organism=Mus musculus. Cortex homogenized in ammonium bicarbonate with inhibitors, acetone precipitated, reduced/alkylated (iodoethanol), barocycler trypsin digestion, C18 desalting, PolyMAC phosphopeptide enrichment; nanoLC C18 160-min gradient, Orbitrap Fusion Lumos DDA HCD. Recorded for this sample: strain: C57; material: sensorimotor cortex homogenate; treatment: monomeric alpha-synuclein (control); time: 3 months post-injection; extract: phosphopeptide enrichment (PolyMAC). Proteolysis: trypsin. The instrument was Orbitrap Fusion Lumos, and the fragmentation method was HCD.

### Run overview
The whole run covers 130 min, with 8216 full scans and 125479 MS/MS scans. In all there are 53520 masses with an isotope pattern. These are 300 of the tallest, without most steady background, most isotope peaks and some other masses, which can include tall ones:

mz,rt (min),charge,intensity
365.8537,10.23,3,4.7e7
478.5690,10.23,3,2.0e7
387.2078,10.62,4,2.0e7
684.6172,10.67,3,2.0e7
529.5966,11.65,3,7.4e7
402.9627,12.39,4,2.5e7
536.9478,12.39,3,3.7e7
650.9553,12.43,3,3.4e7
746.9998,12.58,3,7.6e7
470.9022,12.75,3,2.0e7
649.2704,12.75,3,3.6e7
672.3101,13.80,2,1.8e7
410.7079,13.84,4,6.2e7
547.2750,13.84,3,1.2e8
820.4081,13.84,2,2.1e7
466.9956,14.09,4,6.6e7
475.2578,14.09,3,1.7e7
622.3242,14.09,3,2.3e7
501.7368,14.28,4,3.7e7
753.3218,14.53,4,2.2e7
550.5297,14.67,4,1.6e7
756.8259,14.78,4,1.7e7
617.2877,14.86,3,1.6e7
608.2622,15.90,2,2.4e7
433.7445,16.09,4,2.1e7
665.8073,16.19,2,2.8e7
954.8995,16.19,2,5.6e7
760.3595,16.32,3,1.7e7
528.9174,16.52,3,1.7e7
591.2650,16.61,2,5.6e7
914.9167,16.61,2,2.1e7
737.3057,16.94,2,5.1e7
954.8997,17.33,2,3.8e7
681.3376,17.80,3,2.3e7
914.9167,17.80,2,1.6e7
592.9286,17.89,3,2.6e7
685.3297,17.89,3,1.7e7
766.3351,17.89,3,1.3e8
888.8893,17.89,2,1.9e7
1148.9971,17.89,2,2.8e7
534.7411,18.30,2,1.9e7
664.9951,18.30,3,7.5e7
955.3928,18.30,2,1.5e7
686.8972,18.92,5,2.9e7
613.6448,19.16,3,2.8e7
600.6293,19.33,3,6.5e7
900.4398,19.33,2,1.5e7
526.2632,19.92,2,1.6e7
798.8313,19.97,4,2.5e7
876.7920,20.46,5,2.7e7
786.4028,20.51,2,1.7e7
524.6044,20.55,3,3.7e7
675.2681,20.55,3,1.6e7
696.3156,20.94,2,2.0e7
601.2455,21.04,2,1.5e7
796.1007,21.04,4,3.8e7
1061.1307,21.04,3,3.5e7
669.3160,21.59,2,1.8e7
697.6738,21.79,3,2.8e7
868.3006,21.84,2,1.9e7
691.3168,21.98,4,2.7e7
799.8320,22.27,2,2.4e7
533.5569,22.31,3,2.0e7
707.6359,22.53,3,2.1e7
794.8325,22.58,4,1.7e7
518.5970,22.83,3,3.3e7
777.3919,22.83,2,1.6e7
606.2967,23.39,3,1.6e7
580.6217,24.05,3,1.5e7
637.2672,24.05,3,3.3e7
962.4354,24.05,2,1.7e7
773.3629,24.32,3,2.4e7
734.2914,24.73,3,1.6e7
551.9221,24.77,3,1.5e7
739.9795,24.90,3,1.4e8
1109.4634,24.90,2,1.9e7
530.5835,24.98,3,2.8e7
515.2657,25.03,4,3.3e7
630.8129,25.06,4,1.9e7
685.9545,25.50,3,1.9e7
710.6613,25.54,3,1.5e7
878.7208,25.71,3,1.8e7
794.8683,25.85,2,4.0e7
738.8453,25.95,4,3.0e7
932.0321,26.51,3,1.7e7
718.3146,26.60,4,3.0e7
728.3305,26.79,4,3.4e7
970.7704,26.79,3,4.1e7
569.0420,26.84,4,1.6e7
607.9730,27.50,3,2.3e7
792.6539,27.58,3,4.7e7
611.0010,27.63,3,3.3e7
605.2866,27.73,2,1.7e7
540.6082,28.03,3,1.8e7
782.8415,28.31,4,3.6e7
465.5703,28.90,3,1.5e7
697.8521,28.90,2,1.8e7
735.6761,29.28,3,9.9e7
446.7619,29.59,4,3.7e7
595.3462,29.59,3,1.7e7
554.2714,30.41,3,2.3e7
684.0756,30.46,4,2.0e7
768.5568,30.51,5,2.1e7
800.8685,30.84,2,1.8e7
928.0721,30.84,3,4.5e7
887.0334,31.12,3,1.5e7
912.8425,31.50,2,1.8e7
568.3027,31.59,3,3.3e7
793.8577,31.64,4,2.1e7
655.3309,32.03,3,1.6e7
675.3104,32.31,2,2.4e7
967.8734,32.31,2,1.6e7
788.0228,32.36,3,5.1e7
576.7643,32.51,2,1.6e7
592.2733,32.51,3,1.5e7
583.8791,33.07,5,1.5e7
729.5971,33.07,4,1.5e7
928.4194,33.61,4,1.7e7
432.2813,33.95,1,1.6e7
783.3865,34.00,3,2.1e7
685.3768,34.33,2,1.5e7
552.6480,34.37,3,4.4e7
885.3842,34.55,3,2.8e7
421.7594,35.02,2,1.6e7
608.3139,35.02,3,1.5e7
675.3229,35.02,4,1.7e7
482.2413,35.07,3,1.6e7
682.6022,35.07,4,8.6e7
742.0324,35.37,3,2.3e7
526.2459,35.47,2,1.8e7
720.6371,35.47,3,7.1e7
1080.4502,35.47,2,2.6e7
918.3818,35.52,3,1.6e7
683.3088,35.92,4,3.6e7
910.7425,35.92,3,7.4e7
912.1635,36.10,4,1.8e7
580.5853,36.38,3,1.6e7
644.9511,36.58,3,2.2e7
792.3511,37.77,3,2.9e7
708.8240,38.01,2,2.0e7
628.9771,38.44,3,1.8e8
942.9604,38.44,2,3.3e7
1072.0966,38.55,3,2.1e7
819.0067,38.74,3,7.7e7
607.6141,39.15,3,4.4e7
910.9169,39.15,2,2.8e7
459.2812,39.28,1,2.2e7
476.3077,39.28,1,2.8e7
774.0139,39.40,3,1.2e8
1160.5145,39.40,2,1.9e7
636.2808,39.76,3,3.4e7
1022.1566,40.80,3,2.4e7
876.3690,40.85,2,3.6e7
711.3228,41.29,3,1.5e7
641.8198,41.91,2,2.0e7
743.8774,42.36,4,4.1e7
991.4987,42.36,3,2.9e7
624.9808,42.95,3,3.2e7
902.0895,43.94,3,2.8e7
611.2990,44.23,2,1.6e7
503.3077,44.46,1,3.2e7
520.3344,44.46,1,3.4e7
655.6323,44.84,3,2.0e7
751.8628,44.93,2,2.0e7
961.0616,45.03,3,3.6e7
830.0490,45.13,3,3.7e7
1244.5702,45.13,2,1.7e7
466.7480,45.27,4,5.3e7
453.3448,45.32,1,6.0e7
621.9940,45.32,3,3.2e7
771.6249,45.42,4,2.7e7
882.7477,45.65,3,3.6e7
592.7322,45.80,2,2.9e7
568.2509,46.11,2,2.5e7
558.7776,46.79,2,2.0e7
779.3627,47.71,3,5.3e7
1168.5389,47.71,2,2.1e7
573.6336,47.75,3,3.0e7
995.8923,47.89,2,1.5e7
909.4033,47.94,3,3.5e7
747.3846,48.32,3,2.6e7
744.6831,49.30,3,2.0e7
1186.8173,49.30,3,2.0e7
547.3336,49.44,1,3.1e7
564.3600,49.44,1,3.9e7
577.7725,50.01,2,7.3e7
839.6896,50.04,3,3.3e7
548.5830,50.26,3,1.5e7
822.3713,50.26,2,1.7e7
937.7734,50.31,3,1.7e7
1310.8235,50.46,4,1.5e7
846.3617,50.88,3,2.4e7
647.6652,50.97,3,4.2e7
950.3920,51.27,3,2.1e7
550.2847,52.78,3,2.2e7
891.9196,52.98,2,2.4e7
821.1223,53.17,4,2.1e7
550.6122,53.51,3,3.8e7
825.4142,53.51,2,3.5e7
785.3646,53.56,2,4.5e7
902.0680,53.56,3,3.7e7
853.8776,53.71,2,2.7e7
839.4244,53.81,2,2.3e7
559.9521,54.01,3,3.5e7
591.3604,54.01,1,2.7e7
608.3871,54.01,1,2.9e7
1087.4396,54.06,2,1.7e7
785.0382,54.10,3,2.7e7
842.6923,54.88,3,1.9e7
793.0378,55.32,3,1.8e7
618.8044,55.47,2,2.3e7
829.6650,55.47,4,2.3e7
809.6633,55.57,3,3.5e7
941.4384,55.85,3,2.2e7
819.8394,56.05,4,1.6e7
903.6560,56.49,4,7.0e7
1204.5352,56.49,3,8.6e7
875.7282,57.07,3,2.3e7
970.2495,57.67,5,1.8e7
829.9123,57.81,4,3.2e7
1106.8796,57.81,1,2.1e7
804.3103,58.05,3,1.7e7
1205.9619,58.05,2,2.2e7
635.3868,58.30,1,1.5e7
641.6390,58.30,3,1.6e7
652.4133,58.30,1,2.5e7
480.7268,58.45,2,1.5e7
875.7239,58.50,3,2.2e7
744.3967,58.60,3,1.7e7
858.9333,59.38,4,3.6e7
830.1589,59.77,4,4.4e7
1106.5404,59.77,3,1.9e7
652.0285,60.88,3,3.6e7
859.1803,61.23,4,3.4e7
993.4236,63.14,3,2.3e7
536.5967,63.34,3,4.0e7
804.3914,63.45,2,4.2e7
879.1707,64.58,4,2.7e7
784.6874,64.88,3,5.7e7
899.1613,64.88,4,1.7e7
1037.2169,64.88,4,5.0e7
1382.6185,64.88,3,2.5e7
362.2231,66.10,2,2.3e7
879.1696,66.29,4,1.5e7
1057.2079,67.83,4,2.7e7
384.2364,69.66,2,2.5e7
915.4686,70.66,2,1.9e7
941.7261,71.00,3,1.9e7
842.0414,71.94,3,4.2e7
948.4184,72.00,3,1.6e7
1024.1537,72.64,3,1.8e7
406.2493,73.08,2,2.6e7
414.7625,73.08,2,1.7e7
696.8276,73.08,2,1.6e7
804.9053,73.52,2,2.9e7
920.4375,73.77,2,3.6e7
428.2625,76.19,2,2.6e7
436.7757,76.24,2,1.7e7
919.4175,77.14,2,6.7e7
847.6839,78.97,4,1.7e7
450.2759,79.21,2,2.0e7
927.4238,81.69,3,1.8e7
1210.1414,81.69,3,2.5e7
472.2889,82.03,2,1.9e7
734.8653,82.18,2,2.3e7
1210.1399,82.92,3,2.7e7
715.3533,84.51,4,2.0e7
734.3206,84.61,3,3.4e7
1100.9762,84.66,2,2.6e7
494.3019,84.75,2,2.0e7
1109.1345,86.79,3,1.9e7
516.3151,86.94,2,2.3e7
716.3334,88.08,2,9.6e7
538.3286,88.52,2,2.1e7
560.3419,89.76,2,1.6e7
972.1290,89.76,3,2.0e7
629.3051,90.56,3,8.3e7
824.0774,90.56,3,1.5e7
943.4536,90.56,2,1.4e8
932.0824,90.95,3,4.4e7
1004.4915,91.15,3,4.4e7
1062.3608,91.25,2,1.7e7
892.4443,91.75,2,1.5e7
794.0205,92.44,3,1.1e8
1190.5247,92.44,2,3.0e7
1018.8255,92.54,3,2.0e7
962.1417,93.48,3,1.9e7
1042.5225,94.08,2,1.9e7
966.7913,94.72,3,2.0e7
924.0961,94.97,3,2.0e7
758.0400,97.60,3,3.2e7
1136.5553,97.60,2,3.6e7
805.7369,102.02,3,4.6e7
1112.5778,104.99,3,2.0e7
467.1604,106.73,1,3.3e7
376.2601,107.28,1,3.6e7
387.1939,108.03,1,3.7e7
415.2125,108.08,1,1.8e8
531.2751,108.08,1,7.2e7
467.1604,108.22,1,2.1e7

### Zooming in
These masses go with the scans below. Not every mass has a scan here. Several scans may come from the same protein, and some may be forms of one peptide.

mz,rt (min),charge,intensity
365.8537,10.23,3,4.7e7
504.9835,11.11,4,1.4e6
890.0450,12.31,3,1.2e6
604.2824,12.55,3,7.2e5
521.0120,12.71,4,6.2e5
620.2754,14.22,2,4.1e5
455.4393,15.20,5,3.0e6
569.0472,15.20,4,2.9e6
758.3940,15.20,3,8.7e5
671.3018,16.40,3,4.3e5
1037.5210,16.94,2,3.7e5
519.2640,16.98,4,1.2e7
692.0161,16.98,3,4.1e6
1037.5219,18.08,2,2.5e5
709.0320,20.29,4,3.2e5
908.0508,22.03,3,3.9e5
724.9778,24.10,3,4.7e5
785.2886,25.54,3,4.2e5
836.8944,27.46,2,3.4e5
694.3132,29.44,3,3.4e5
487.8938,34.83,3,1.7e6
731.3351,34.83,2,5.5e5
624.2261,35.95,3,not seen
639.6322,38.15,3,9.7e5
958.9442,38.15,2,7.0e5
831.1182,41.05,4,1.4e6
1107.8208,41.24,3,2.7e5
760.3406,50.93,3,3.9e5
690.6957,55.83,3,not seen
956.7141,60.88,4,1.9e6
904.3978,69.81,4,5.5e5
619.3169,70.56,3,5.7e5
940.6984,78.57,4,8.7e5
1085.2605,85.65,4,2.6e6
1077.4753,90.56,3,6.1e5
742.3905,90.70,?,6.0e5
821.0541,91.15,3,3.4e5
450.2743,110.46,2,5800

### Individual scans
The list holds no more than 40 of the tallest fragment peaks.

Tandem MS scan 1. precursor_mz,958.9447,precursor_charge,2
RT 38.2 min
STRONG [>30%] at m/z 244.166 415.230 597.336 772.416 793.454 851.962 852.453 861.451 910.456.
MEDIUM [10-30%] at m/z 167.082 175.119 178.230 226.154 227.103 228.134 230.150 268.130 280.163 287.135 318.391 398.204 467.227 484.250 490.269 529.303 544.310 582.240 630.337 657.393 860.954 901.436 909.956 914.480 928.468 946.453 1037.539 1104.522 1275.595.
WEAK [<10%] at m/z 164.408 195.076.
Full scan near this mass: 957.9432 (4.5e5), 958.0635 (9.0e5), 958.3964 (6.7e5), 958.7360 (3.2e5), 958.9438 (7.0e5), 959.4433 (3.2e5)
Fragment assignments: y4 415.23; b3 +VGA 228.13; b6 +STK 544.31; b7 +L 657.39; b8 +D 772.42; y5-H3PO4 484.25; y6-H3PO4 597.34; y8-H3PO4 793.45; y12-H3PO4 1275.60; b5-H2O 398.20; b10-H3PO4 928.47; precursor-H3PO4²⁺ 909.96; TK internal 230.15; precursor-H3PO4²⁺ isotope 910.46
Best hit: VGASTKLDSS[Phospho]PVLS[Phospho]PGNK 0.75; VGASTKLDS[Phospho]SPVLS[Phospho]PGNK 0.15
From: Misshapen-like kinase 1 (Mink1, Q9JM52)

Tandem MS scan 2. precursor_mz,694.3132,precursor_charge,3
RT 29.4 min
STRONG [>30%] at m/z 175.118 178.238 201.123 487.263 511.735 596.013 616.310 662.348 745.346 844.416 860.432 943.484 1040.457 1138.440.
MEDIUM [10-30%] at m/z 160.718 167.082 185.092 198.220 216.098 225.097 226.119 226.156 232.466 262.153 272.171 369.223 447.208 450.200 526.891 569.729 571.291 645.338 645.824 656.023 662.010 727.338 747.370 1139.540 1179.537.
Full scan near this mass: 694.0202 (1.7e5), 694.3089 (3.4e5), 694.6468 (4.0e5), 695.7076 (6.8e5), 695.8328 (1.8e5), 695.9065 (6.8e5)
Fragment assignments: y1 +R 175.12; y2 +S 262.15; y4 +PQ 487.26; y5 +E 616.31; y6 +E 745.35; y7 +V 844.42; y8 +V 943.48; b10 1138.44; b10²⁺ 569.73; y6-H2O 727.34; b10-H3PO4 1040.46; b11-H3PO4 1139.54; PS-H2O internal 167.08; PS internal 185.09; QS internal 216.10; PQ internal 226.12
Best hit: ASRVPSS[Phospho]DEEVVEEPQSR 0.30; AS[Phospho]RVPSSDEEVVEEPQSR 0.30; ASRVPS[Phospho]SDEEVVEEPQSR 0.30
From: 182 kDa tankyrase-1-binding protein (Tnks1bp1, P58871)

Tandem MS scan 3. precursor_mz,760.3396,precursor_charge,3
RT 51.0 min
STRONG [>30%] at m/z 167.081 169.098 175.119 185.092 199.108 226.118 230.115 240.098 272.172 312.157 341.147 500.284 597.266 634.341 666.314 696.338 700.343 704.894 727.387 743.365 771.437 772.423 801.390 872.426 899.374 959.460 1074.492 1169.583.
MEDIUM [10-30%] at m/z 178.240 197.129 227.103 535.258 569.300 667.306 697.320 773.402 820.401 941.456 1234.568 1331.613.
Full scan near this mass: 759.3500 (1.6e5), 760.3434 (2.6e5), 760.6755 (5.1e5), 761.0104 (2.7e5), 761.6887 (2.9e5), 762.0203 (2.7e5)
Fragment assignments: y1 +R 175.12; y4 +PVE 500.28; y7 +TMS[Phospho] 899.37; b2 +[Gln->pyro-Glu]-QQ 240.10; b3 +T 341.15; b5 +QQ 597.27; b6 +V 696.34; y5-H3PO4 569.30; y6-H3PO4 700.34; y7-H3PO4 801.39; y8-H3PO4 872.43; y9-H3PO4 959.46; y10-H3PO4 1074.49; y14-H3PO4²⁺ 743.37; SP-H2O internal 167.08; SP internal 185.09; PV internal 197.13; QT internal 230.12; PVD internal 312.16
Best hit: [Gln->pyro-Glu]-QQTQQVQSPVDSATMS[Phospho]PVER 0.99
From: RAS protein activator like 2 (Rasal2, E9PW37)

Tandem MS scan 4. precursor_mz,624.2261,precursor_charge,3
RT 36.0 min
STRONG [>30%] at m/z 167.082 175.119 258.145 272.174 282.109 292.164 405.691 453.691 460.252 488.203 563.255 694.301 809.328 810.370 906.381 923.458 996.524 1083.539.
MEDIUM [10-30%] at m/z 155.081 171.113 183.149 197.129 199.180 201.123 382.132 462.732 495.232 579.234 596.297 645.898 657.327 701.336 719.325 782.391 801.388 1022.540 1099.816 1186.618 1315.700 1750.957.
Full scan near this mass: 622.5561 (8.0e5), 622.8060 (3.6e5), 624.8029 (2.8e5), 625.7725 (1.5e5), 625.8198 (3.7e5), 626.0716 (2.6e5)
Fragment assignments: -
Best hit: none found

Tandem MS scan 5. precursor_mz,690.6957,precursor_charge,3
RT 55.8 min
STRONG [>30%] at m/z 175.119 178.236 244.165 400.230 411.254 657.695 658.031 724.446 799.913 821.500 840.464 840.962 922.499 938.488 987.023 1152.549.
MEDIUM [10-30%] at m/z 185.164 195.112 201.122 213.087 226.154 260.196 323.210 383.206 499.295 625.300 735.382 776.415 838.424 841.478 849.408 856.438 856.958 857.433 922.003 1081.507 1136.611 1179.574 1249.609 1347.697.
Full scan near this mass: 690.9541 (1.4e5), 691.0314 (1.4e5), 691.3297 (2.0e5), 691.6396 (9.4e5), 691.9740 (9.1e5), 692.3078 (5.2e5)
Fragment assignments: y1 +R 175.12; y3 +PQ 400.23; y4 +V 499.30; y6 +PK 724.45; y7 +P 821.50; y7²⁺ 411.25; y12 1347.70; y16²⁺ 938.49; y17²⁺ +P 987.02; b2 +PP 195.11; b11 1249.61; b11²⁺ 625.30; y3-NH3 383.21
Best hit: PPSWVRPDNEAPPKVPQR 0.90
From: Misshapen-like kinase 1 (Mink1, Q9JM52)

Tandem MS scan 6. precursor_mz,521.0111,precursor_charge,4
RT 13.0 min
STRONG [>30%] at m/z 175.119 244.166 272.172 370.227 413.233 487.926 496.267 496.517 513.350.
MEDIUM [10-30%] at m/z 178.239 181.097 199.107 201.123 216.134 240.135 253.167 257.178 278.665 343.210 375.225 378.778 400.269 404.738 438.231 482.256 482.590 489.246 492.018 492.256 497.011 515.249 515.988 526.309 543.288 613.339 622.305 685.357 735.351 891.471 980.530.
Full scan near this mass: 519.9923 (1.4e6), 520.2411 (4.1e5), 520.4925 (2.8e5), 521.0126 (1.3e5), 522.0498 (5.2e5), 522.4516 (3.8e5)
Fragment assignments: y1 +R 175.12; y2 +P 272.17; y3 +K 400.27; y4 +L 513.35; y4²⁺ 257.18; y6²⁺ +PE 370.23; b4 526.31; b5 +S 613.34; y7-H3PO4²⁺ 404.74; y13-H3PO4²⁺ 685.36; b2-NH3 253.17; b12-H3PO4²⁺ 622.31; b14-H3PO4²⁺ 735.35; precursor-H3PO4⁴⁺ 496.27; SK internal 216.13; precursor-H3PO4⁴⁺ isotope 496.52
Best hit: LRQQSSSSKGDS[Phospho]PELKPR isolated at M+1 0.90
From: Disabled homolog 2-interacting protein (Dab2ip, Q3UHC7)

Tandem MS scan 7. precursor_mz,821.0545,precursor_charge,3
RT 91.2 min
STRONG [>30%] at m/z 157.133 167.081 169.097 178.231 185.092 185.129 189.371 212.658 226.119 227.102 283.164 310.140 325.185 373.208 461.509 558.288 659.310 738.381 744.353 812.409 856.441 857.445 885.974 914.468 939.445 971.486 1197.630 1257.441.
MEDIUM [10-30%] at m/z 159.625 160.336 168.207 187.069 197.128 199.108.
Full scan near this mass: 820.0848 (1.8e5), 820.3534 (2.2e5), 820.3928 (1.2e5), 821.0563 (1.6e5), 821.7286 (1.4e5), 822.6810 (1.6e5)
Fragment assignments: y3 +PEK 373.21; y5 +AN 558.29; y7 +AD 744.35; y8 +I 857.45; y9 +N 971.49; b2 +LA 185.13; y15-H3PO4²⁺ 812.41; y17-H3PO4²⁺ 914.47; b4-H3PO4 325.19; a2 157.13
Best hit: LAAS[Phospho]LGFS[Phospho]VDKLQNIADANPEK 0.90
From: Lysosomal-trafficking regulator (Lyst, P97412)

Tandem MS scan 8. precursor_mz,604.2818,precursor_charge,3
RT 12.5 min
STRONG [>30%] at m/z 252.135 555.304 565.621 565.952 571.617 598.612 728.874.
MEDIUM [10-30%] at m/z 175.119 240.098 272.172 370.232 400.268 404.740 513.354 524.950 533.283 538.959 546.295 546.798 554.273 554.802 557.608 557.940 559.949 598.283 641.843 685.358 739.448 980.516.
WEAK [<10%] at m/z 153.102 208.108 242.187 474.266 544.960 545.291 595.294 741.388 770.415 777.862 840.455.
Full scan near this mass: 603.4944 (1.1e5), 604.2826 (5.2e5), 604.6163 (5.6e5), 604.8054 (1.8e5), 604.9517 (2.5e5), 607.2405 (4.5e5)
Fragment assignments: y1 +R 175.12; y2 +P 272.17; y3 +K 400.27; y4 +L 513.35; y6 +PE 739.45; y6²⁺ 370.23; y14²⁺ 777.86; y7-H3PO4²⁺ 404.74; y9-H3PO4 980.52; y10-NH3²⁺ 595.29; y12-H3PO4²⁺ 641.84; y13-H3PO4²⁺ 685.36; y14-H3PO4²⁺ 728.87; b2-NH3 240.10; precursor-H3PO4³⁺ 571.62; precursor-H2O³⁺ 598.28; precursor-NH3³⁺ 598.61; LK internal 242.19
Best hit: QQSSSSKGDS[Phospho]PELKPR 0.99
From: Disabled homolog 2-interacting protein (Dab2ip, Q3UHC7)

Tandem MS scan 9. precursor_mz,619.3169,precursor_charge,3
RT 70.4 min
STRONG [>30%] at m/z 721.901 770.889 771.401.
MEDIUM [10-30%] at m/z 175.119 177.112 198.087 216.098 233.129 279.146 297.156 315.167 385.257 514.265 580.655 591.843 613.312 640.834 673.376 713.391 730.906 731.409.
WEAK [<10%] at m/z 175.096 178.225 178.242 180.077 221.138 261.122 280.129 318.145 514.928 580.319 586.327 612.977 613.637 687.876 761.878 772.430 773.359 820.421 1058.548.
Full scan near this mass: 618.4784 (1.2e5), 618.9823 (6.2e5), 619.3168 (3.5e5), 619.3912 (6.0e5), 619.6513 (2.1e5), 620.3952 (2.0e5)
Fragment assignments: y1 +R 175.12; y3 +PL 385.26; y11²⁺ 640.83; y13²⁺ +PY 770.89; y13³⁺ 514.27; y14²⁺ +V 820.42; b2 +QS 216.10; b3 +V 315.17; y11-H3PO4²⁺ 591.84; y12-H3PO4²⁺ 673.38; y13-H3PO4²⁺ 721.90; y13-H2O²⁺ 761.88; b2-H2O 198.09; b3-H2O 297.16; precursor-H3PO4³⁺ 586.33; precursor-H2O³⁺ 612.98; precursor-NH3³⁺ 613.31; PY-CO internal 233.13; PY internal 261.12; PYG internal 318.15
Best hit: QSVPYGMATVIRS[Phospho]PLR isolated at M+1 0.85; QSVPYGMAT[Phospho]VIRSPLR isolated at M+1 0.05
From: Junctophilin-1 (Jph1, Q9ET80)

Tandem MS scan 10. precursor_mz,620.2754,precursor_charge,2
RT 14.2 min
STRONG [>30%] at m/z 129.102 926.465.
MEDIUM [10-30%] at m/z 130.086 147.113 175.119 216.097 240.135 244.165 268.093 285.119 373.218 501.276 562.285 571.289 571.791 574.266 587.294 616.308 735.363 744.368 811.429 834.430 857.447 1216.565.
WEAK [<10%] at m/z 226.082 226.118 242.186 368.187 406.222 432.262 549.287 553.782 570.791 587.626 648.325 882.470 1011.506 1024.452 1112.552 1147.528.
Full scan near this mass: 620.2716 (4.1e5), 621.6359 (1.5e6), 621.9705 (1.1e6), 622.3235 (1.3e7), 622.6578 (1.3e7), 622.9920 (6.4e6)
Fragment assignments: y1 +R 175.12; y3 +PT 373.22; y4 +Q 501.28; y5 +D 616.31; y6 +Q 744.37; y7 +L 857.45; y8 +S[Phospho] 1024.45; b2 +SQ 216.10; y8-H3PO4 926.47; b3-H3PO4 285.12; precursor-H3PO4²⁺ 571.29; precursor-H3PO4²⁺ isotope 571.79
Best hit: SQS[Phospho]LQDQPTR 0.99
From: Misshapen-like kinase 1 (Mink1, Q9JM52)
Looks chimeric with: KTEAPAAAGPEAK, 2+, precursor 620.83. Ions: y1 147.11; y9 811.43; y10 882.47; y11 1011.51; y12 1112.55

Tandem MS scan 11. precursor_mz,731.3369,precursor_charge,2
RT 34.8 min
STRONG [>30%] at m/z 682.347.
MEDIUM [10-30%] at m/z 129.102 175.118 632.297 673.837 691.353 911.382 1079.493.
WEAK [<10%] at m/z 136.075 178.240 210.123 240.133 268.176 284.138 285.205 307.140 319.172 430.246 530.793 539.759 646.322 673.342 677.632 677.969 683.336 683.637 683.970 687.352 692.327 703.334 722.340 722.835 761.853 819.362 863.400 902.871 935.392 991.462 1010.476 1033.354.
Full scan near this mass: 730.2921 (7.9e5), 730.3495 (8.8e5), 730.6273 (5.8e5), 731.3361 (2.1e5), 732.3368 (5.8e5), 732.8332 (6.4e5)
Fragment assignments: y1 +R 175.12; y3 +GS 319.17; y6 +PFE 692.33; y8 +GN 863.40; y9 +F 1010.48; b2 +KR 285.21; y10-H3PO4 1079.49; b2-NH3 268.18; precursor-H3PO4²⁺ 682.35; precursor-H2O²⁺ 722.34; precursor-NH3²⁺ 722.84
Best hit: KRS[Phospho]FGNPFEGSR 0.99
From: Calcium/calmodulin-dependent protein kinase kinase 2 (Camkk2, Q8C078)

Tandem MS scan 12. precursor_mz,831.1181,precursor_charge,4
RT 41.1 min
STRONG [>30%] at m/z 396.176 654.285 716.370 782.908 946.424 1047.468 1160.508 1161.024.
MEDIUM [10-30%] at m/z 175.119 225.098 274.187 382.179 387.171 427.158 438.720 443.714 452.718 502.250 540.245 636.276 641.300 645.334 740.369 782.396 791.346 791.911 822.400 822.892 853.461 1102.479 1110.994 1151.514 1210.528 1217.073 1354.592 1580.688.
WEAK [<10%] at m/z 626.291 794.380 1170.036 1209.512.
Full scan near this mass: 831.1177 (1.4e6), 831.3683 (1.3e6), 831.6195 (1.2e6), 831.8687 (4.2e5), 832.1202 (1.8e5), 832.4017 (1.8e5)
Fragment assignments: y1 +R 175.12; y2 +V 274.19; y5 +NQE 645.33; y6 +A 716.37; y8 +DD 946.42; y9 +T 1047.47; y10 +Y 1210.53; y12 +GS 1354.59; y14 +PE 1580.69; y21²⁺ 1209.51; b2 +HS 225.10; b4 +SD 427.16; b5 +I 540.25; b6 +N 654.29; b7 +H 791.35; b7²⁺ 396.18; b8²⁺ +L 452.72; b9²⁺ +V 502.25; y20-H3PO4²⁺ 1110.99; y22-H3PO4²⁺ 1217.07; b6-H2O 636.28; b7-H2O²⁺ 387.17; b8-H2O²⁺ 443.71; b15-H3PO4²⁺ 822.40; a6 626.29
Best hit: HSSDINHLVTQGRES[Phospho]PEGSYTDDANQEVR 0.85; HSSDINHLVT[Phospho]QGRESPEGSYTDDANQEVR 0.15
From: Formin-binding protein 1-like (Fnbp1l, Q8K012)

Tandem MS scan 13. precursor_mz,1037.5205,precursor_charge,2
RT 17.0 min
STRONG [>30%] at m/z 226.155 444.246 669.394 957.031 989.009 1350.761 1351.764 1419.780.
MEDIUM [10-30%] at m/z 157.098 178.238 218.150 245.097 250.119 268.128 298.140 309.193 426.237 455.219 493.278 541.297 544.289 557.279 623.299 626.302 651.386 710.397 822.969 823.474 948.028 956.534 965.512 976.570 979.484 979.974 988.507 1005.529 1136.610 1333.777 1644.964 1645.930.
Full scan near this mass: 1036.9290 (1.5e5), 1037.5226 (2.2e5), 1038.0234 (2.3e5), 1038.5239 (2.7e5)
Fragment assignments: y2 +AK 218.15; y4 +PE 444.25; y6 +PK 669.39; y12 1350.76; b5 557.28; y4-H2O 426.24; y6-H2O 651.39; y13-H3PO4 1419.78; y13-H3PO4²⁺ 710.40; y15-H3PO4²⁺ 822.97; b3-CH4SO 268.13; b5-CH4SO 493.28; b6-H3PO4 626.30; a2 157.10; PK internal 226.16; PM[Oxidation] internal 245.10; PEA internal 298.14; y15-H3PO4²⁺ isotope 823.47; y12 isotope 1351.76
Best hit: SPM[Oxidation]PKS[Phospho]PVEEVKPKPEAK 0.90
From: Neurofilament medium polypeptide (Nefm, P08553)

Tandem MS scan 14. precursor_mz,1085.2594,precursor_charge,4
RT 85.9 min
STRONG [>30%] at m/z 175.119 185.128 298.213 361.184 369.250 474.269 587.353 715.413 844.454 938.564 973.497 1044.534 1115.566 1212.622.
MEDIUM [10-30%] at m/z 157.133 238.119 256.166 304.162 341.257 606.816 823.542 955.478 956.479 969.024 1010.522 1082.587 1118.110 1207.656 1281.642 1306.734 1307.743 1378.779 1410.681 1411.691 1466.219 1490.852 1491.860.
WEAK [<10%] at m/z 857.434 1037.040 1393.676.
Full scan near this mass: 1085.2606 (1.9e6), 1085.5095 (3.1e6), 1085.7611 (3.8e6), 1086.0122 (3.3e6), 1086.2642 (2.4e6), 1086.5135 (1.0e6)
Fragment assignments: y1 +R 175.12; y2 +E 304.16; y3 +G 361.18; y4 +L 474.27; y5 +L 587.35; y6 +Q 715.41; y7 +E 844.45; y8 +E 973.50; y9 +A 1044.53; y10 +A 1115.57; y11 +P 1212.62; y11²⁺ 606.82; b2 +IA 185.13; b3 +L 298.21; b4 +A 369.25; b8 823.54; b9 +D 938.56; b13 1306.73; b15 +AL 1490.85; y8-H2O 955.48; y12-H3PO4 1281.64; y13-H3PO4 1410.68; a2 157.13; a4 341.26; ALA internal 256.17; y8-H2O isotope 956.48; b13 isotope 1307.74; y13-H3PO4 isotope 1411.69; b15 isotope 1491.86
Best hit: IALALNKVDGPDVALKDS[Phospho]DQVAQSDGEES[Phospho]PAAEEQLLGER 0.50; IALALNKVDGPDVALKDSDQVAQS[Phospho]DGEES[Phospho]PAAEEQLLGER 0.45
From: Protein transport protein Sec31A (Sec31a, Q3UPL0)

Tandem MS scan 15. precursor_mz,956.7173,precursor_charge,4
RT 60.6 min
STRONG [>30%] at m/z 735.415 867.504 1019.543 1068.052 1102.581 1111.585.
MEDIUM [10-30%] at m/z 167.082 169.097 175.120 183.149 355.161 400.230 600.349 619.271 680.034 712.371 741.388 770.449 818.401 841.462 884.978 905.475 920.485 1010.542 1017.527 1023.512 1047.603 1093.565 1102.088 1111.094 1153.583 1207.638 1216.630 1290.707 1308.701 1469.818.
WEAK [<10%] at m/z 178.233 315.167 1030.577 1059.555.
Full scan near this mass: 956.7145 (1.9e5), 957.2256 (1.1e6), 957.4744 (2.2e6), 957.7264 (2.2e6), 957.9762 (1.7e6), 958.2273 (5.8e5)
Fragment assignments: y1 +R 175.12; y3 +PQ 400.23; y5 +SL 600.35; y7 +GI 770.45; y8 +P 867.50; y11 +GND 1153.58; y21²⁺ 1102.09; y21²⁺ isotope 1102.58
Best hit: GEGVS[Phospho]QVGPGT[Phospho]PPAPESPRKPISGVQGNDPGISLPQR isolated at M+1 0.35; GEGVS[Phospho]QVGPGTPPAPES[Phospho]PRKPISGVQGNDPGISLPQR isolated at M+1 0.10; GEGVSQVGPGT[Phospho]PPAPES[Phospho]PRKPISGVQGNDPGISLPQR isolated at M+1 0.05
From: 182 kDa tankyrase-1-binding protein (Tnks1bp1, P58871), if the peptide is right

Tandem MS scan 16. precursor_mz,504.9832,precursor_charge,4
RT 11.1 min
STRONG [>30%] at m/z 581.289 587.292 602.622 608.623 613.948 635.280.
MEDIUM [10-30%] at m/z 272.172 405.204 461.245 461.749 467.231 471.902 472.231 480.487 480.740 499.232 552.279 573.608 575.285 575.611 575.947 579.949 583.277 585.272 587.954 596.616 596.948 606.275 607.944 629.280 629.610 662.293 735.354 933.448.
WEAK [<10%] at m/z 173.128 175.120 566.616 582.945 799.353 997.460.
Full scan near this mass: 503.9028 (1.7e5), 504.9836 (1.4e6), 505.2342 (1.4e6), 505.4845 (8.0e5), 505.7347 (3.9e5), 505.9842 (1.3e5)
Fragment assignments: y1 +R 175.12; y2 +P 272.17; y5 +EM[Oxidation]N 662.29; y6 +H 799.35; y8 +PT 997.46; y8²⁺ 499.23; y14³⁺ 606.28; y15³⁺ +S 635.28; y6-CH4SO 735.35; y8-CH4SO²⁺ 467.23; b8-H3PO4²⁺ 461.75; a2 173.13; precursor-H3PO4⁴⁺ 480.49; precursor-H3PO4⁴⁺ isotope 480.74
Best hit: ISENPRRS[Phospho]PTHEM[Oxidation]NPR 0.55; IS[Phospho]ENPRRSPTHEM[Oxidation]NPR 0.30
From: Opalin (Opalin, Q7M750)

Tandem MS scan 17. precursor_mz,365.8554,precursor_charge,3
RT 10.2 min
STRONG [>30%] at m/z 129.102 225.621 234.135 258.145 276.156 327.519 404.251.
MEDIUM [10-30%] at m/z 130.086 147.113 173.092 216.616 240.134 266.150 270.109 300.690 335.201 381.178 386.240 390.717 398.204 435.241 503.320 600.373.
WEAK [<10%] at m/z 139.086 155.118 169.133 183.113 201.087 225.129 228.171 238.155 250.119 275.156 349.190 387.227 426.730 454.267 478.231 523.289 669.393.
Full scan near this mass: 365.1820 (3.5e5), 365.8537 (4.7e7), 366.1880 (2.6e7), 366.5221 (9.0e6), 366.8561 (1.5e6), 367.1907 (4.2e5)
Fragment assignments: y1 +K 147.11; y2 +E 276.16; y3 +K 404.25; y4 +V 503.32; y5 +P 600.37; y5²⁺ 300.69; y1-H2O 129.10; y1-NH3 130.09; y2-H2O 258.15; y3-H2O 386.24; y3-NH3 387.23; y6-H3PO4 669.39; y6-H3PO4²⁺ 335.20; y8-H3PO4²⁺ 435.24; b2-NH3 183.11; b4-H3PO4 398.20; PVKE internal 454.27
Best hit: KAES[Phospho]PVKEK 0.99
From: Neurofilament medium polypeptide (Nefm, P08553)

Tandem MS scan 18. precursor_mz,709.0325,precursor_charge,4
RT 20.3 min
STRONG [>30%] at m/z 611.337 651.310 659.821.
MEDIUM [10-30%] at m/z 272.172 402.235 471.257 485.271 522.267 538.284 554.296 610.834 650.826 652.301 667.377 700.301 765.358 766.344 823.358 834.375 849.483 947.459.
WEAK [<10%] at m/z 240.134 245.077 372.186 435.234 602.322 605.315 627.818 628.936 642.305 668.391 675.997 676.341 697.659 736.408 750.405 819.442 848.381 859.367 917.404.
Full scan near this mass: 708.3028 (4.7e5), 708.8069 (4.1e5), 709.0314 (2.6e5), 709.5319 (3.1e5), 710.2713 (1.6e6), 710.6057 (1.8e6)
Fragment assignments: y2 +PR 272.17; y3 +Y 435.23; y4 +S 522.27; y5 +E 651.31; y6 +D 766.34; y7 +G 823.36; b6-H2O 676.34
Best hit: VDHKDVGTEPRS[Phospho]DDDS[Phospho]PGDESYPR 0.55; VDHKDVGT[Phospho]EPRSDDDS[Phospho]PGDESYPR 0.30; VDHKDVGT[Phospho]EPRS[Phospho]DDDSPGDESYPR 0.05
From: Lysosomal-trafficking regulator (Lyst, P97412)

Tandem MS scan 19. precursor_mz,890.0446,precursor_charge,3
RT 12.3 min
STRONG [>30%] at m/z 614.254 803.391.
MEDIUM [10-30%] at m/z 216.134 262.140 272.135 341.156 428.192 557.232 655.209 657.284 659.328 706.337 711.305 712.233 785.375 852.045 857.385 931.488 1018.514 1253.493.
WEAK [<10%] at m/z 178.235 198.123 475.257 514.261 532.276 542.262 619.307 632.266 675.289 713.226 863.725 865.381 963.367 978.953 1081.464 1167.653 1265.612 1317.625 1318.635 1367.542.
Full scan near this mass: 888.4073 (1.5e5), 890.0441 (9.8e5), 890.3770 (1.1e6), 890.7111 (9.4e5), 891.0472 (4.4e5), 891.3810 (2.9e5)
Fragment assignments: y2 +DK 262.14; y5 +GGV 475.26; y6 +G 532.28; y7 +S 619.31; y8 +S 706.34; y9 +P 803.39; y10 +K 931.49; y11 +S 1018.51; y15 1317.63; y15²⁺ 659.33; y22²⁺ 978.95; b2 +RD 272.14; b5 +S[Phospho]SE 655.21; b6 +G 712.23; b9 +PPG 963.37; y6-H2O 514.26; y9-H2O 785.38; b3-H3PO4 341.16; b4-H3PO4 428.19; b5-H3PO4 557.23; b6-H3PO4 614.25; b7-H3PO4 711.31; b9-H3PO4 865.38; b11-H3PO4 1081.46; b13-H3PO4 1253.49; b15-H3PO4 1367.54; precursor-H3PO4³⁺ 857.39; SK-H2O internal 198.12; SK internal 216.13; y15 isotope 1318.64
Best hit: RDS[Phospho]SEGPPGSEGDGGGQSKPSSGGGVDK 0.75; RDSS[Phospho]EGPPGSEGDGGGQSKPSSGGGVDK 0.20
From: SNF-related serine/threonine-protein kinase (Snrk, Q8VDU5)

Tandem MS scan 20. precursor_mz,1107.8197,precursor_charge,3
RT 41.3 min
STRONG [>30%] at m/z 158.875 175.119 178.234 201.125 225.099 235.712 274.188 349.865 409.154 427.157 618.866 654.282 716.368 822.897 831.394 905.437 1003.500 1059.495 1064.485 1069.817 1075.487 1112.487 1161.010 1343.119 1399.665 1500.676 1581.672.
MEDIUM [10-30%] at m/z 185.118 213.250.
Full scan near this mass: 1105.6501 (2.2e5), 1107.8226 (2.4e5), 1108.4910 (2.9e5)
Same neutral mass as scan 12, in a different charge state and at about the same time. The peaks in common include scan 12's b2, b4, b6, y1, y2 and y6.
Fragment assignments: y1 +R 175.12; y2 +V 274.19; y6 716.37; y7 +D 831.39; b2 +HS 225.10; b4 +SD 427.16; b6 +IN 654.28; b9 +HLV 1003.50; b4-H2O 409.15
Best hit: HSSDINHLVTQGRES[Phospho]PEGSYTDDANQEVR 0.60; HSSDINHLVTQGRESPEGS[Phospho]YTDDANQEVR 0.15; HSSDINHLVTQGRESPEGSYT[Phospho]DDANQEVR 0.10; HSSDINHLVT[Phospho]QGRESPEGSYTDDANQEVR 0.05
From: Formin-binding protein 1-like (Fnbp1l, Q8K012)

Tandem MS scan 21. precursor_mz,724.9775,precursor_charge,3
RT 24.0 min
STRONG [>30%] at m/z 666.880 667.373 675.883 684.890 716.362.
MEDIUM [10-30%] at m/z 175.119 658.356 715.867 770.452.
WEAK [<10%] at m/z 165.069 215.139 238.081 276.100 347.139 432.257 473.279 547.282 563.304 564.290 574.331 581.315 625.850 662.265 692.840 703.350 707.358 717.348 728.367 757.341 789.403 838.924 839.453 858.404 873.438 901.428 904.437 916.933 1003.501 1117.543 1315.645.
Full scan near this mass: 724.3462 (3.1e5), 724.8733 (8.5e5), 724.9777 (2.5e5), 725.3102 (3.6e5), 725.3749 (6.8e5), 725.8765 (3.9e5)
Fragment assignments: y1 +R 175.12; y3 +KE 432.26; y4 +D 547.28; y6 +LE 789.40; y7 +D 904.44; y8 +V 1003.50; y9 +N 1117.54; y11 +PT 1315.65; b2 +M[Oxidation]Q 276.10; b3 +A 347.14; y12-H3PO4²⁺ 692.84
Best hit: M[Oxidation]QAESQS[Phospho]PTNVDLEDKER 0.85
From: 182 kDa tankyrase-1-binding protein (Tnks1bp1, P58871)

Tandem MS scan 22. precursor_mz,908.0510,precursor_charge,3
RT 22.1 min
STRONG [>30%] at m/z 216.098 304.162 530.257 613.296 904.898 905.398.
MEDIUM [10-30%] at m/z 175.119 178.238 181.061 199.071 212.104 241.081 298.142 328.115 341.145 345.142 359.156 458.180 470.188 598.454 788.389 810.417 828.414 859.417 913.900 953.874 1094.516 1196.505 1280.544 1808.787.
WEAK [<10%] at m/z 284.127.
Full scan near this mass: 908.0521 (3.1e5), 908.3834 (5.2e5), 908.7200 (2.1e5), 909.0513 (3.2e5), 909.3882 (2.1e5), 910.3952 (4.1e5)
Fragment assignments: y1 +R 175.12; y2 +E 304.16; y4 +PE 530.26; b2 +SQ 216.10; b3 +E 345.14; y5-H3PO4 613.30; y7-H3PO4 828.41; y9-H3PO4 1094.52; y15-H3PO4 1808.79; y15-H3PO4²⁺ 904.90; b2-NH3 199.07; b3-NH3 328.12; PAE internal 298.14; EGTA internal 359.16; y15-H3PO4²⁺ isotope 905.40
Best hit: SQEGTAEIPAEC[Carbamidomethyl]QEEHSKT[Phospho]PEER 0.85
From: 182 kDa tankyrase-1-binding protein (Tnks1bp1, P58871)

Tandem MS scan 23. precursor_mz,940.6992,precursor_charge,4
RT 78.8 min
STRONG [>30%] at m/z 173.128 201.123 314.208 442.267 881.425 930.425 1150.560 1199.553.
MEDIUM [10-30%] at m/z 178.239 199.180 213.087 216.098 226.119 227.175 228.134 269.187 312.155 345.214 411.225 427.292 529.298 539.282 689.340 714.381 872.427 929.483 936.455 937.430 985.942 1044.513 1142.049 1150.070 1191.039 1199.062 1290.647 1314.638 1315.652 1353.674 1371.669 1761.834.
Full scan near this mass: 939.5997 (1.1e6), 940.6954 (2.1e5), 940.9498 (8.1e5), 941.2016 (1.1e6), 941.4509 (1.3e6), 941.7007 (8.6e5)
Fragment assignments: y3 +PTK 345.21; y4 +P 442.27; y5 +S 529.30; y7 +GQ 714.38; y22²⁺ 1199.55; b2 +SL 201.12; b3 +L 314.21; b4 +L 427.29; y13-H3PO4 1353.67; y17-H3PO4 1761.83; y17-H3PO4²⁺ 881.43; y22-H3PO4²⁺ 1150.56; y22-NH3²⁺ 1191.04; a2 173.13; LL-CO internal 199.18; PD internal 213.09; TN internal 216.10; QP internal 226.12; LL internal 227.18; NL internal 228.13; PDV internal 312.16; PDVV internal 411.23; PDVVQ internal 539.28
Best hit: SLLLADSNGYTNLPDVVQPSHSPT[Phospho]EN[Deamidated]SKGQSPPTK 0.90
From: Misshapen-like kinase 1 (Mink1, Q9JM52)

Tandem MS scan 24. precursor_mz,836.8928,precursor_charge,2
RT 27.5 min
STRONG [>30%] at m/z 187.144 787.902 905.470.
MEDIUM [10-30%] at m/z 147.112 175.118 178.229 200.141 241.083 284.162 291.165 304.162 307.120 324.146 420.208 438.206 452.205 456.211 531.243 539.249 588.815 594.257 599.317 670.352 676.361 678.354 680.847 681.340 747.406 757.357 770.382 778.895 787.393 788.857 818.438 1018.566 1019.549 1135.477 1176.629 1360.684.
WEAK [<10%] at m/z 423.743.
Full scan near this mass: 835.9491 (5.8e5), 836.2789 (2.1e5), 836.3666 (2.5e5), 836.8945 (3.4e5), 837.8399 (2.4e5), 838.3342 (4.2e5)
Fragment assignments: y1 +K 147.11; y3 +SG 291.17; y4 +E 420.21; y6 +KQ 676.36; y7 +A 747.41; y8 +A 818.44; y9 +S 905.47; y10 +I 1018.57; y12 +GT 1176.63; y12²⁺ 588.82; y5-NH3 531.24; y14-H3PO4 1360.68; y14-H3PO4²⁺ 680.85; b3-H3PO4 284.16; b5-H3PO4 456.21; b7-H3PO4 670.35; a2 187.14; precursor-H3PO4²⁺ 787.90; AK internal 200.14
Best hit: TIS[Phospho]DGTISAAKQESGK 0.90; T[Phospho]ISDGTISAAKQESGK 0.10
From: Formin-binding protein 1-like (Fnbp1l, Q8K012)

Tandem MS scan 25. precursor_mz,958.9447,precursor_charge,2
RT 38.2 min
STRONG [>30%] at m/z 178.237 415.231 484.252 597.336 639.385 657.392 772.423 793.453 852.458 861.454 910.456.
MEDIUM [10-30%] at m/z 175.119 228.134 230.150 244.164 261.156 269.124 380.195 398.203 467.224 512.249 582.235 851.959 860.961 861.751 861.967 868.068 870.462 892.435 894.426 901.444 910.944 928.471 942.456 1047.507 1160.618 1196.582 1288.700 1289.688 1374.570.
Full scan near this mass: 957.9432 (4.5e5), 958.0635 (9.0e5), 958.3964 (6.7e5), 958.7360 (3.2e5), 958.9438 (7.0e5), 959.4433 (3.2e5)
Fragment assignments: y2 +NK 261.16; y4 +PG 415.23; y5 +S[Phospho] 582.24; b3 +VGA 228.13; b7 657.39; b8 +D 772.42; y5-H3PO4 484.25; y6-H3PO4 597.34; y8-H3PO4 793.45; b5-H2O 398.20; b7-H2O 639.39; b10-H3PO4 928.47; TK internal 230.15; PGN internal 269.12
Best hit: VGASTKLDSS[Phospho]PVLS[Phospho]PGNK 0.75; VGASTKLDS[Phospho]SPVLS[Phospho]PGNK 0.15
From: Misshapen-like kinase 1 (Mink1, Q9JM52)

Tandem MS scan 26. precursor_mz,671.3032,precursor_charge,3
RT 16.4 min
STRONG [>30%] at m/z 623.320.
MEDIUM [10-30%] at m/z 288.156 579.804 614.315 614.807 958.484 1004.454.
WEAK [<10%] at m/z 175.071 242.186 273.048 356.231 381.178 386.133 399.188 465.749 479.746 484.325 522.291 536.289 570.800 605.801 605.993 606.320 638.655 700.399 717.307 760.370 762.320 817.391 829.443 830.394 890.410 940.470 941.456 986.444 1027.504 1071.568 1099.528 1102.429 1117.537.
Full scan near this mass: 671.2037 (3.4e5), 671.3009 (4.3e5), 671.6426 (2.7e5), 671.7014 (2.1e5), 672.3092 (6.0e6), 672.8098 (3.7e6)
Fragment assignments: y10 760.37; y11 +G 817.39; y12²⁺ +L 465.75; y17-NH3²⁺ 762.32
Best hit: AAEEARGSET[Phospho]LGGGGGGAAGTR 0.30; AAEEARGS[Phospho]ETLGGGGGGAAGTR 0.25
From: Sodium- and chloride-dependent GABA transporter 3 (Slc6a11, P31650), if the peptide is right

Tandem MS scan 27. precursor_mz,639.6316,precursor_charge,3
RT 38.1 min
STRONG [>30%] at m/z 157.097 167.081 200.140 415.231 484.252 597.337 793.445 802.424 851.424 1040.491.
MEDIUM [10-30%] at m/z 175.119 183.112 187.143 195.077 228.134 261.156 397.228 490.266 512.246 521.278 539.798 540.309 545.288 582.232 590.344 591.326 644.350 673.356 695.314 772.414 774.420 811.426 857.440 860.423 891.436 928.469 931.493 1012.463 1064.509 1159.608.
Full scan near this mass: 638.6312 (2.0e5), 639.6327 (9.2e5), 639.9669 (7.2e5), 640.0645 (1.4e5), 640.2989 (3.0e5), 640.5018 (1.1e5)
Fragment assignments: y2 +NK 261.16; y4 +PG 415.23; y5 +S[Phospho] 582.23; y6 +L 695.31; y8 +PV 891.44; b2 +VG 157.10; b3 +A 228.13; b8 772.41; y5-H3PO4 484.25; y6-H3PO4 597.34; y8-H3PO4²⁺ 397.23; y17-H3PO4²⁺ 860.42; b10-H3PO4 928.47; a3 200.14
Best hit: VGASTKLDSS[Phospho]PVLS[Phospho]PGNK 0.65; VGASTKLDS[Phospho]SPVLS[Phospho]PGNK 0.30
From: Misshapen-like kinase 1 (Mink1, Q9JM52)

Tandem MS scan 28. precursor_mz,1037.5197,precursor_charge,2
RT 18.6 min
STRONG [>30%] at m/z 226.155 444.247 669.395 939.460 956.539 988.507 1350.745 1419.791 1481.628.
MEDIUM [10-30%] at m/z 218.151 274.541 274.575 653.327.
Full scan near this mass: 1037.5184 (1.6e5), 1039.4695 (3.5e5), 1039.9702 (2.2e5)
Same precursor as scan 13, but 2 min later. Recurring here: scan 13's y2, y4, y6 and y12.
Fragment assignments: y2 +AK 218.15; y4 +PE 444.25; y6 +PK 669.40; y12 1350.75; y13-H3PO4 1419.79; PK internal 226.16
Best hit: SPM[Oxidation]PKS[Phospho]PVEEVKPKPEAK 0.75; S[Phospho]PM[Oxidation]PKSPVEEVKPKPEAK 0.15
From: Neurofilament medium polypeptide (Nefm, P08553)

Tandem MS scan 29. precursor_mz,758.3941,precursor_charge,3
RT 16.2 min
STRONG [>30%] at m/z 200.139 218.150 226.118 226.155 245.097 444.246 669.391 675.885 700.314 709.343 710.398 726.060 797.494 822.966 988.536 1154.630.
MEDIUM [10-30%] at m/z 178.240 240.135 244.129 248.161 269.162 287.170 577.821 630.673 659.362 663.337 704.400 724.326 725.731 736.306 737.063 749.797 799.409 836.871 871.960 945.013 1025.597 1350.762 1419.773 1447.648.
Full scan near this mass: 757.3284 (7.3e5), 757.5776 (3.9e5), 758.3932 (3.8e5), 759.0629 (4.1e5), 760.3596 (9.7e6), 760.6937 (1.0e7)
Relative to scan 13, this peptide measures about 199.13 Da heavier. Recurring here: that scan's y2, y4, y6 and y12.
Fragment assignments: y2 +AK 218.15; y4 +PE 444.25; y6 +PK 669.39; y7 +K 797.49; y9 +EV 1025.60; y10 +E 1154.63; y10²⁺ 577.82; y12 +PV 1350.76; y12²⁺ 675.89; y15²⁺ +PKS[Phospho] 871.96; b2 +AK 200.14; b3 +S 287.17; y13-H3PO4 1419.77; y13-H3PO4²⁺ 710.40; y15-H3PO4²⁺ 822.97; y17-H3PO4²⁺ 945.01; y18-H3PO4²⁺ 988.54; b3-H2O 269.16; precursor-H3PO4³⁺ 725.73; precursor-CH4SO³⁺ 737.06; PK internal 226.16; PM[Oxidation] internal 245.10; precursor-H3PO4³⁺ isotope 726.06
Best hit: AKSPM[Oxidation]PKS[Phospho]PVEEVKPKPEAK 0.99
From: Neurofilament medium polypeptide (Nefm, P08553)

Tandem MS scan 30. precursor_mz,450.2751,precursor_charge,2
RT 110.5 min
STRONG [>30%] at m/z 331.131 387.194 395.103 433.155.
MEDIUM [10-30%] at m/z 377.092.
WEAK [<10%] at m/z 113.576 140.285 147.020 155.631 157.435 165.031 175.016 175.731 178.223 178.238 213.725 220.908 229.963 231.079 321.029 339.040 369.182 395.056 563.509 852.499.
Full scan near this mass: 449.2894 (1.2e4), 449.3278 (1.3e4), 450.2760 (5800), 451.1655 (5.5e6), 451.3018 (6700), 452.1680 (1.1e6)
Fragment assignments: b3 +ERT 387.19; b3-H2O 369.18
Best hit: ERTLPRK 0.45
From: Storkhead-box protein 2 (Stox2, Q499E5), if the peptide is right

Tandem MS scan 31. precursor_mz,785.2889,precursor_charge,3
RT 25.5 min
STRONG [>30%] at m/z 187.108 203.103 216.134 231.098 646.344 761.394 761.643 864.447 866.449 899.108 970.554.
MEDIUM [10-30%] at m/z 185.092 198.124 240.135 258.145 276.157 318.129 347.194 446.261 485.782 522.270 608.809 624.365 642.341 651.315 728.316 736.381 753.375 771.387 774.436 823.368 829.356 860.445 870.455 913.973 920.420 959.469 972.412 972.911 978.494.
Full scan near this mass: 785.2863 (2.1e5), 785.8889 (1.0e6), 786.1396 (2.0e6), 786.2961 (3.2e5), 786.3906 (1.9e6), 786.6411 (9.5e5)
Fragment assignments: y4 522.27; y5 +E 651.32; y7 +GD 823.37; y8 +P 920.42; a2 187.11
Best hit: DVGT[Phospho]EPRSDDDS[Phospho]PGDESYPR 0.30; DVGTEPRS[Phospho]DDDS[Phospho]PGDESYPR 0.20; DVGT[Phospho]EPRS[Phospho]DDDSPGDESYPR 0.05
From: Lysosomal-trafficking regulator (Lyst, P97412), if the peptide is right

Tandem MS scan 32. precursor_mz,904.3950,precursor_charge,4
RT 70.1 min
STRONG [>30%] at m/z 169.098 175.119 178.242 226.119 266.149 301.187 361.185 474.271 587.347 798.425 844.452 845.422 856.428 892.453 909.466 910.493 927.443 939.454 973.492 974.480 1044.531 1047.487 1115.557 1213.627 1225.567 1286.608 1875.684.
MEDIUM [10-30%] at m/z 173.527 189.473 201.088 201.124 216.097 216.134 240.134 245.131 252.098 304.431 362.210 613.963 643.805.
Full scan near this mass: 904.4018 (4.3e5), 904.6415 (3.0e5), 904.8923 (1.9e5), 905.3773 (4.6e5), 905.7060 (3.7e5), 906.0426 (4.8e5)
Fragment assignments: y1 +R 175.12; y3 +GE 361.19; y4 +L 474.27; y5 +L 587.35; y7 +EQ 844.45; y8 +E 973.49; y9 +A 1044.53; y10 +A 1115.56; PAA internal 240.13
Best hit: VDGPDVALKDS[Phospho]DQVAQSDGEES[Phospho]PAAEEQLLGER 0.40; VDGPDVALKDSDQVAQS[Phospho]DGEES[Phospho]PAAEEQLLGER 0.25; VDGPDVALKDS[Phospho]DQVAQS[Phospho]DGEESPAAEEQLLGER 0.20
From: Protein transport protein Sec31A (Sec31a, Q3UPL0)

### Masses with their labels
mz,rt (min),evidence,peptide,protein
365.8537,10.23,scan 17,KAES[Phospho]PVKEK,Nefm
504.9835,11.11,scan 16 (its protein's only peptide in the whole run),ISENPRRS[Phospho]PTHEM[Oxidation]NPR (site uncertain),Opalin (rests on one peptide)
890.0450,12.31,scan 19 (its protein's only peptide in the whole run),RDS[Phospho]SEGPPGSEGDGGGQSKPSSGGGVDK (site uncertain),Snrk (rests on one peptide)
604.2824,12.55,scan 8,QQSSSSKGDS[Phospho]PELKPR,Dab2ip
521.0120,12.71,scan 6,LRQQSSSSKGDS[Phospho]PELKPR isolated at M+1,Dab2ip
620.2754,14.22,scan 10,SQS[Phospho]LQDQPTR,Mink1
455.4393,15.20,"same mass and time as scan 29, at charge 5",AKSPM[Oxidation]PKS[Phospho]PVEEVKPKPEAK,Nefm
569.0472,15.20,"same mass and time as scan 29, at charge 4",AKSPM[Oxidation]PKS[Phospho]PVEEVKPKPEAK,Nefm
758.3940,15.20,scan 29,AKSPM[Oxidation]PKS[Phospho]PVEEVKPKPEAK,Nefm
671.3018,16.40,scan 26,AAEEARGSET[Phospho]LGGGGGGAAGTR (only a guess),"Slc6a11, if the peptide is right"
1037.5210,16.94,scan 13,SPM[Oxidation]PKS[Phospho]PVEEVKPKPEAK,Nefm
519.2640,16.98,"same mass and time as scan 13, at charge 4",SPM[Oxidation]PKS[Phospho]PVEEVKPKPEAK,Nefm
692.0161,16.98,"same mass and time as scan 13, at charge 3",SPM[Oxidation]PKS[Phospho]PVEEVKPKPEAK,Nefm
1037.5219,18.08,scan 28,SPM[Oxidation]PKS[Phospho]PVEEVKPKPEAK (site uncertain),Nefm
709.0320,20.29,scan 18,VDHKDVGTEPRS[Phospho]DDDS[Phospho]PGDESYPR (site uncertain),Lyst
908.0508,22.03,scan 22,SQEGTAEIPAEC[Carbamidomethyl]QEEHSKT[Phospho]PEER,Tnks1bp1
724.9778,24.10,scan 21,M[Oxidation]QAESQS[Phospho]PTNVDLEDKER,Tnks1bp1
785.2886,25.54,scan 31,DVGT[Phospho]EPRSDDDS[Phospho]PGDESYPR (only a guess),"Lyst, if the peptide is right"
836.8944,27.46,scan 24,TIS[Phospho]DGTISAAKQESGK (site uncertain),Fnbp1l
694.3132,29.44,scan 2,ASRVPSS[Phospho]DEEVVEEPQSR (site uncertain),Tnks1bp1
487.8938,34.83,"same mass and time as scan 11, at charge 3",KRS[Phospho]FGNPFEGSR,Camkk2
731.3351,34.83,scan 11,KRS[Phospho]FGNPFEGSR,Camkk2
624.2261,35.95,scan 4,unknown,-
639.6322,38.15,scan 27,VGASTKLDSS[Phospho]PVLS[Phospho]PGNK (site uncertain),Mink1
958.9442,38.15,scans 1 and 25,VGASTKLDSS[Phospho]PVLS[Phospho]PGNK (site uncertain),Mink1
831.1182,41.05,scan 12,HSSDINHLVTQGRES[Phospho]PEGSYTDDANQEVR (site uncertain),Fnbp1l
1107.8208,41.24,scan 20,HSSDINHLVTQGRES[Phospho]PEGSYTDDANQEVR (site uncertain),Fnbp1l
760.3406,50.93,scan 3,[Gln->pyro-Glu]-QQTQQVQSPVDSATMS[Phospho]PVER,Rasal2
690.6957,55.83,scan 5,PPSWVRPDNEAPPKVPQR,Mink1
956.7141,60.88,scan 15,GEGVS[Phospho]QVGPGT[Phospho]PPAPESPRKPISGVQGNDPGISLPQR isolated at M+1 (only a guess),"Tnks1bp1, if the peptide is right"
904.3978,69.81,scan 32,VDGPDVALKDS[Phospho]DQVAQSDGEES[Phospho]PAAEEQLLGER (site uncertain),Sec31a
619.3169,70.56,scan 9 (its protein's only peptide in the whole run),QSVPYGMATVIRS[Phospho]PLR isolated at M+1 (site uncertain),Jph1 (rests on one peptide)
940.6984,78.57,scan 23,SLLLADSNGYTNLPDVVQPSHSPT[Phospho]EN[Deamidated]SKGQSPPTK,Mink1
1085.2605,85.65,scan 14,IALALNKVDGPDVALKDS[Phospho]DQVAQSDGEES[Phospho]PAAEEQLLGER (site uncertain),Sec31a
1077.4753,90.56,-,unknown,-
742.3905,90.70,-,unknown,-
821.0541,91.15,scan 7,LAAS[Phospho]LGFS[Phospho]VDKLQNIADANPEK,Lyst
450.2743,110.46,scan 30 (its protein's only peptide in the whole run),ERTLPRK (only a guess),"Stox2, if the peptide is right (rests on one peptide)"

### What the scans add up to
- Scans 1, 5, 10, 23, 25 and 27: 4 peptides of Misshapen-like kinase 1 (Mink1, Q9JM52). These scans cover residues 601-610, 657-674, 737-754 and 873-907 of its 1308 residues.
- Scans 2, 21 and 22: 3 peptides of 182 kDa tankyrase-1-binding protein (Tnks1bp1, P58871). These scans cover residues 220-242, 1057-1074 and 1606-1623 of its 1720 residues. Scan 15 may belong here too.
- Scans 6 and 8: 2 peptides of Disabled homolog 2-interacting protein (Dab2ip, Q3UHC7). These scans cover residues 967-984 of its 1189 residues.
- Scans 7 and 18: 2 peptides of Lysosomal-trafficking regulator (Lyst, P97412). These scans cover residues 2115-2136 and 2192-2215 of its 3788 residues. Scan 31 may belong here too.
- Scans 12, 20 and 24: 2 peptides of Formin-binding protein 1-like (Fnbp1l, Q8K012). These scans cover residues 293-308 and 487-515 of its 605 residues.
- Scans 13, 17, 28 and 29: 3 peptides of Neurofilament medium polypeptide (Nefm, P08553). These scans cover residues 603-622 and 666-674 of its 848 residues.
- Scans 14 and 32: 2 peptides of Protein transport protein Sec31A (Sec31a, Q3UPL0). These scans cover residues 503-542 of its 1230 residues.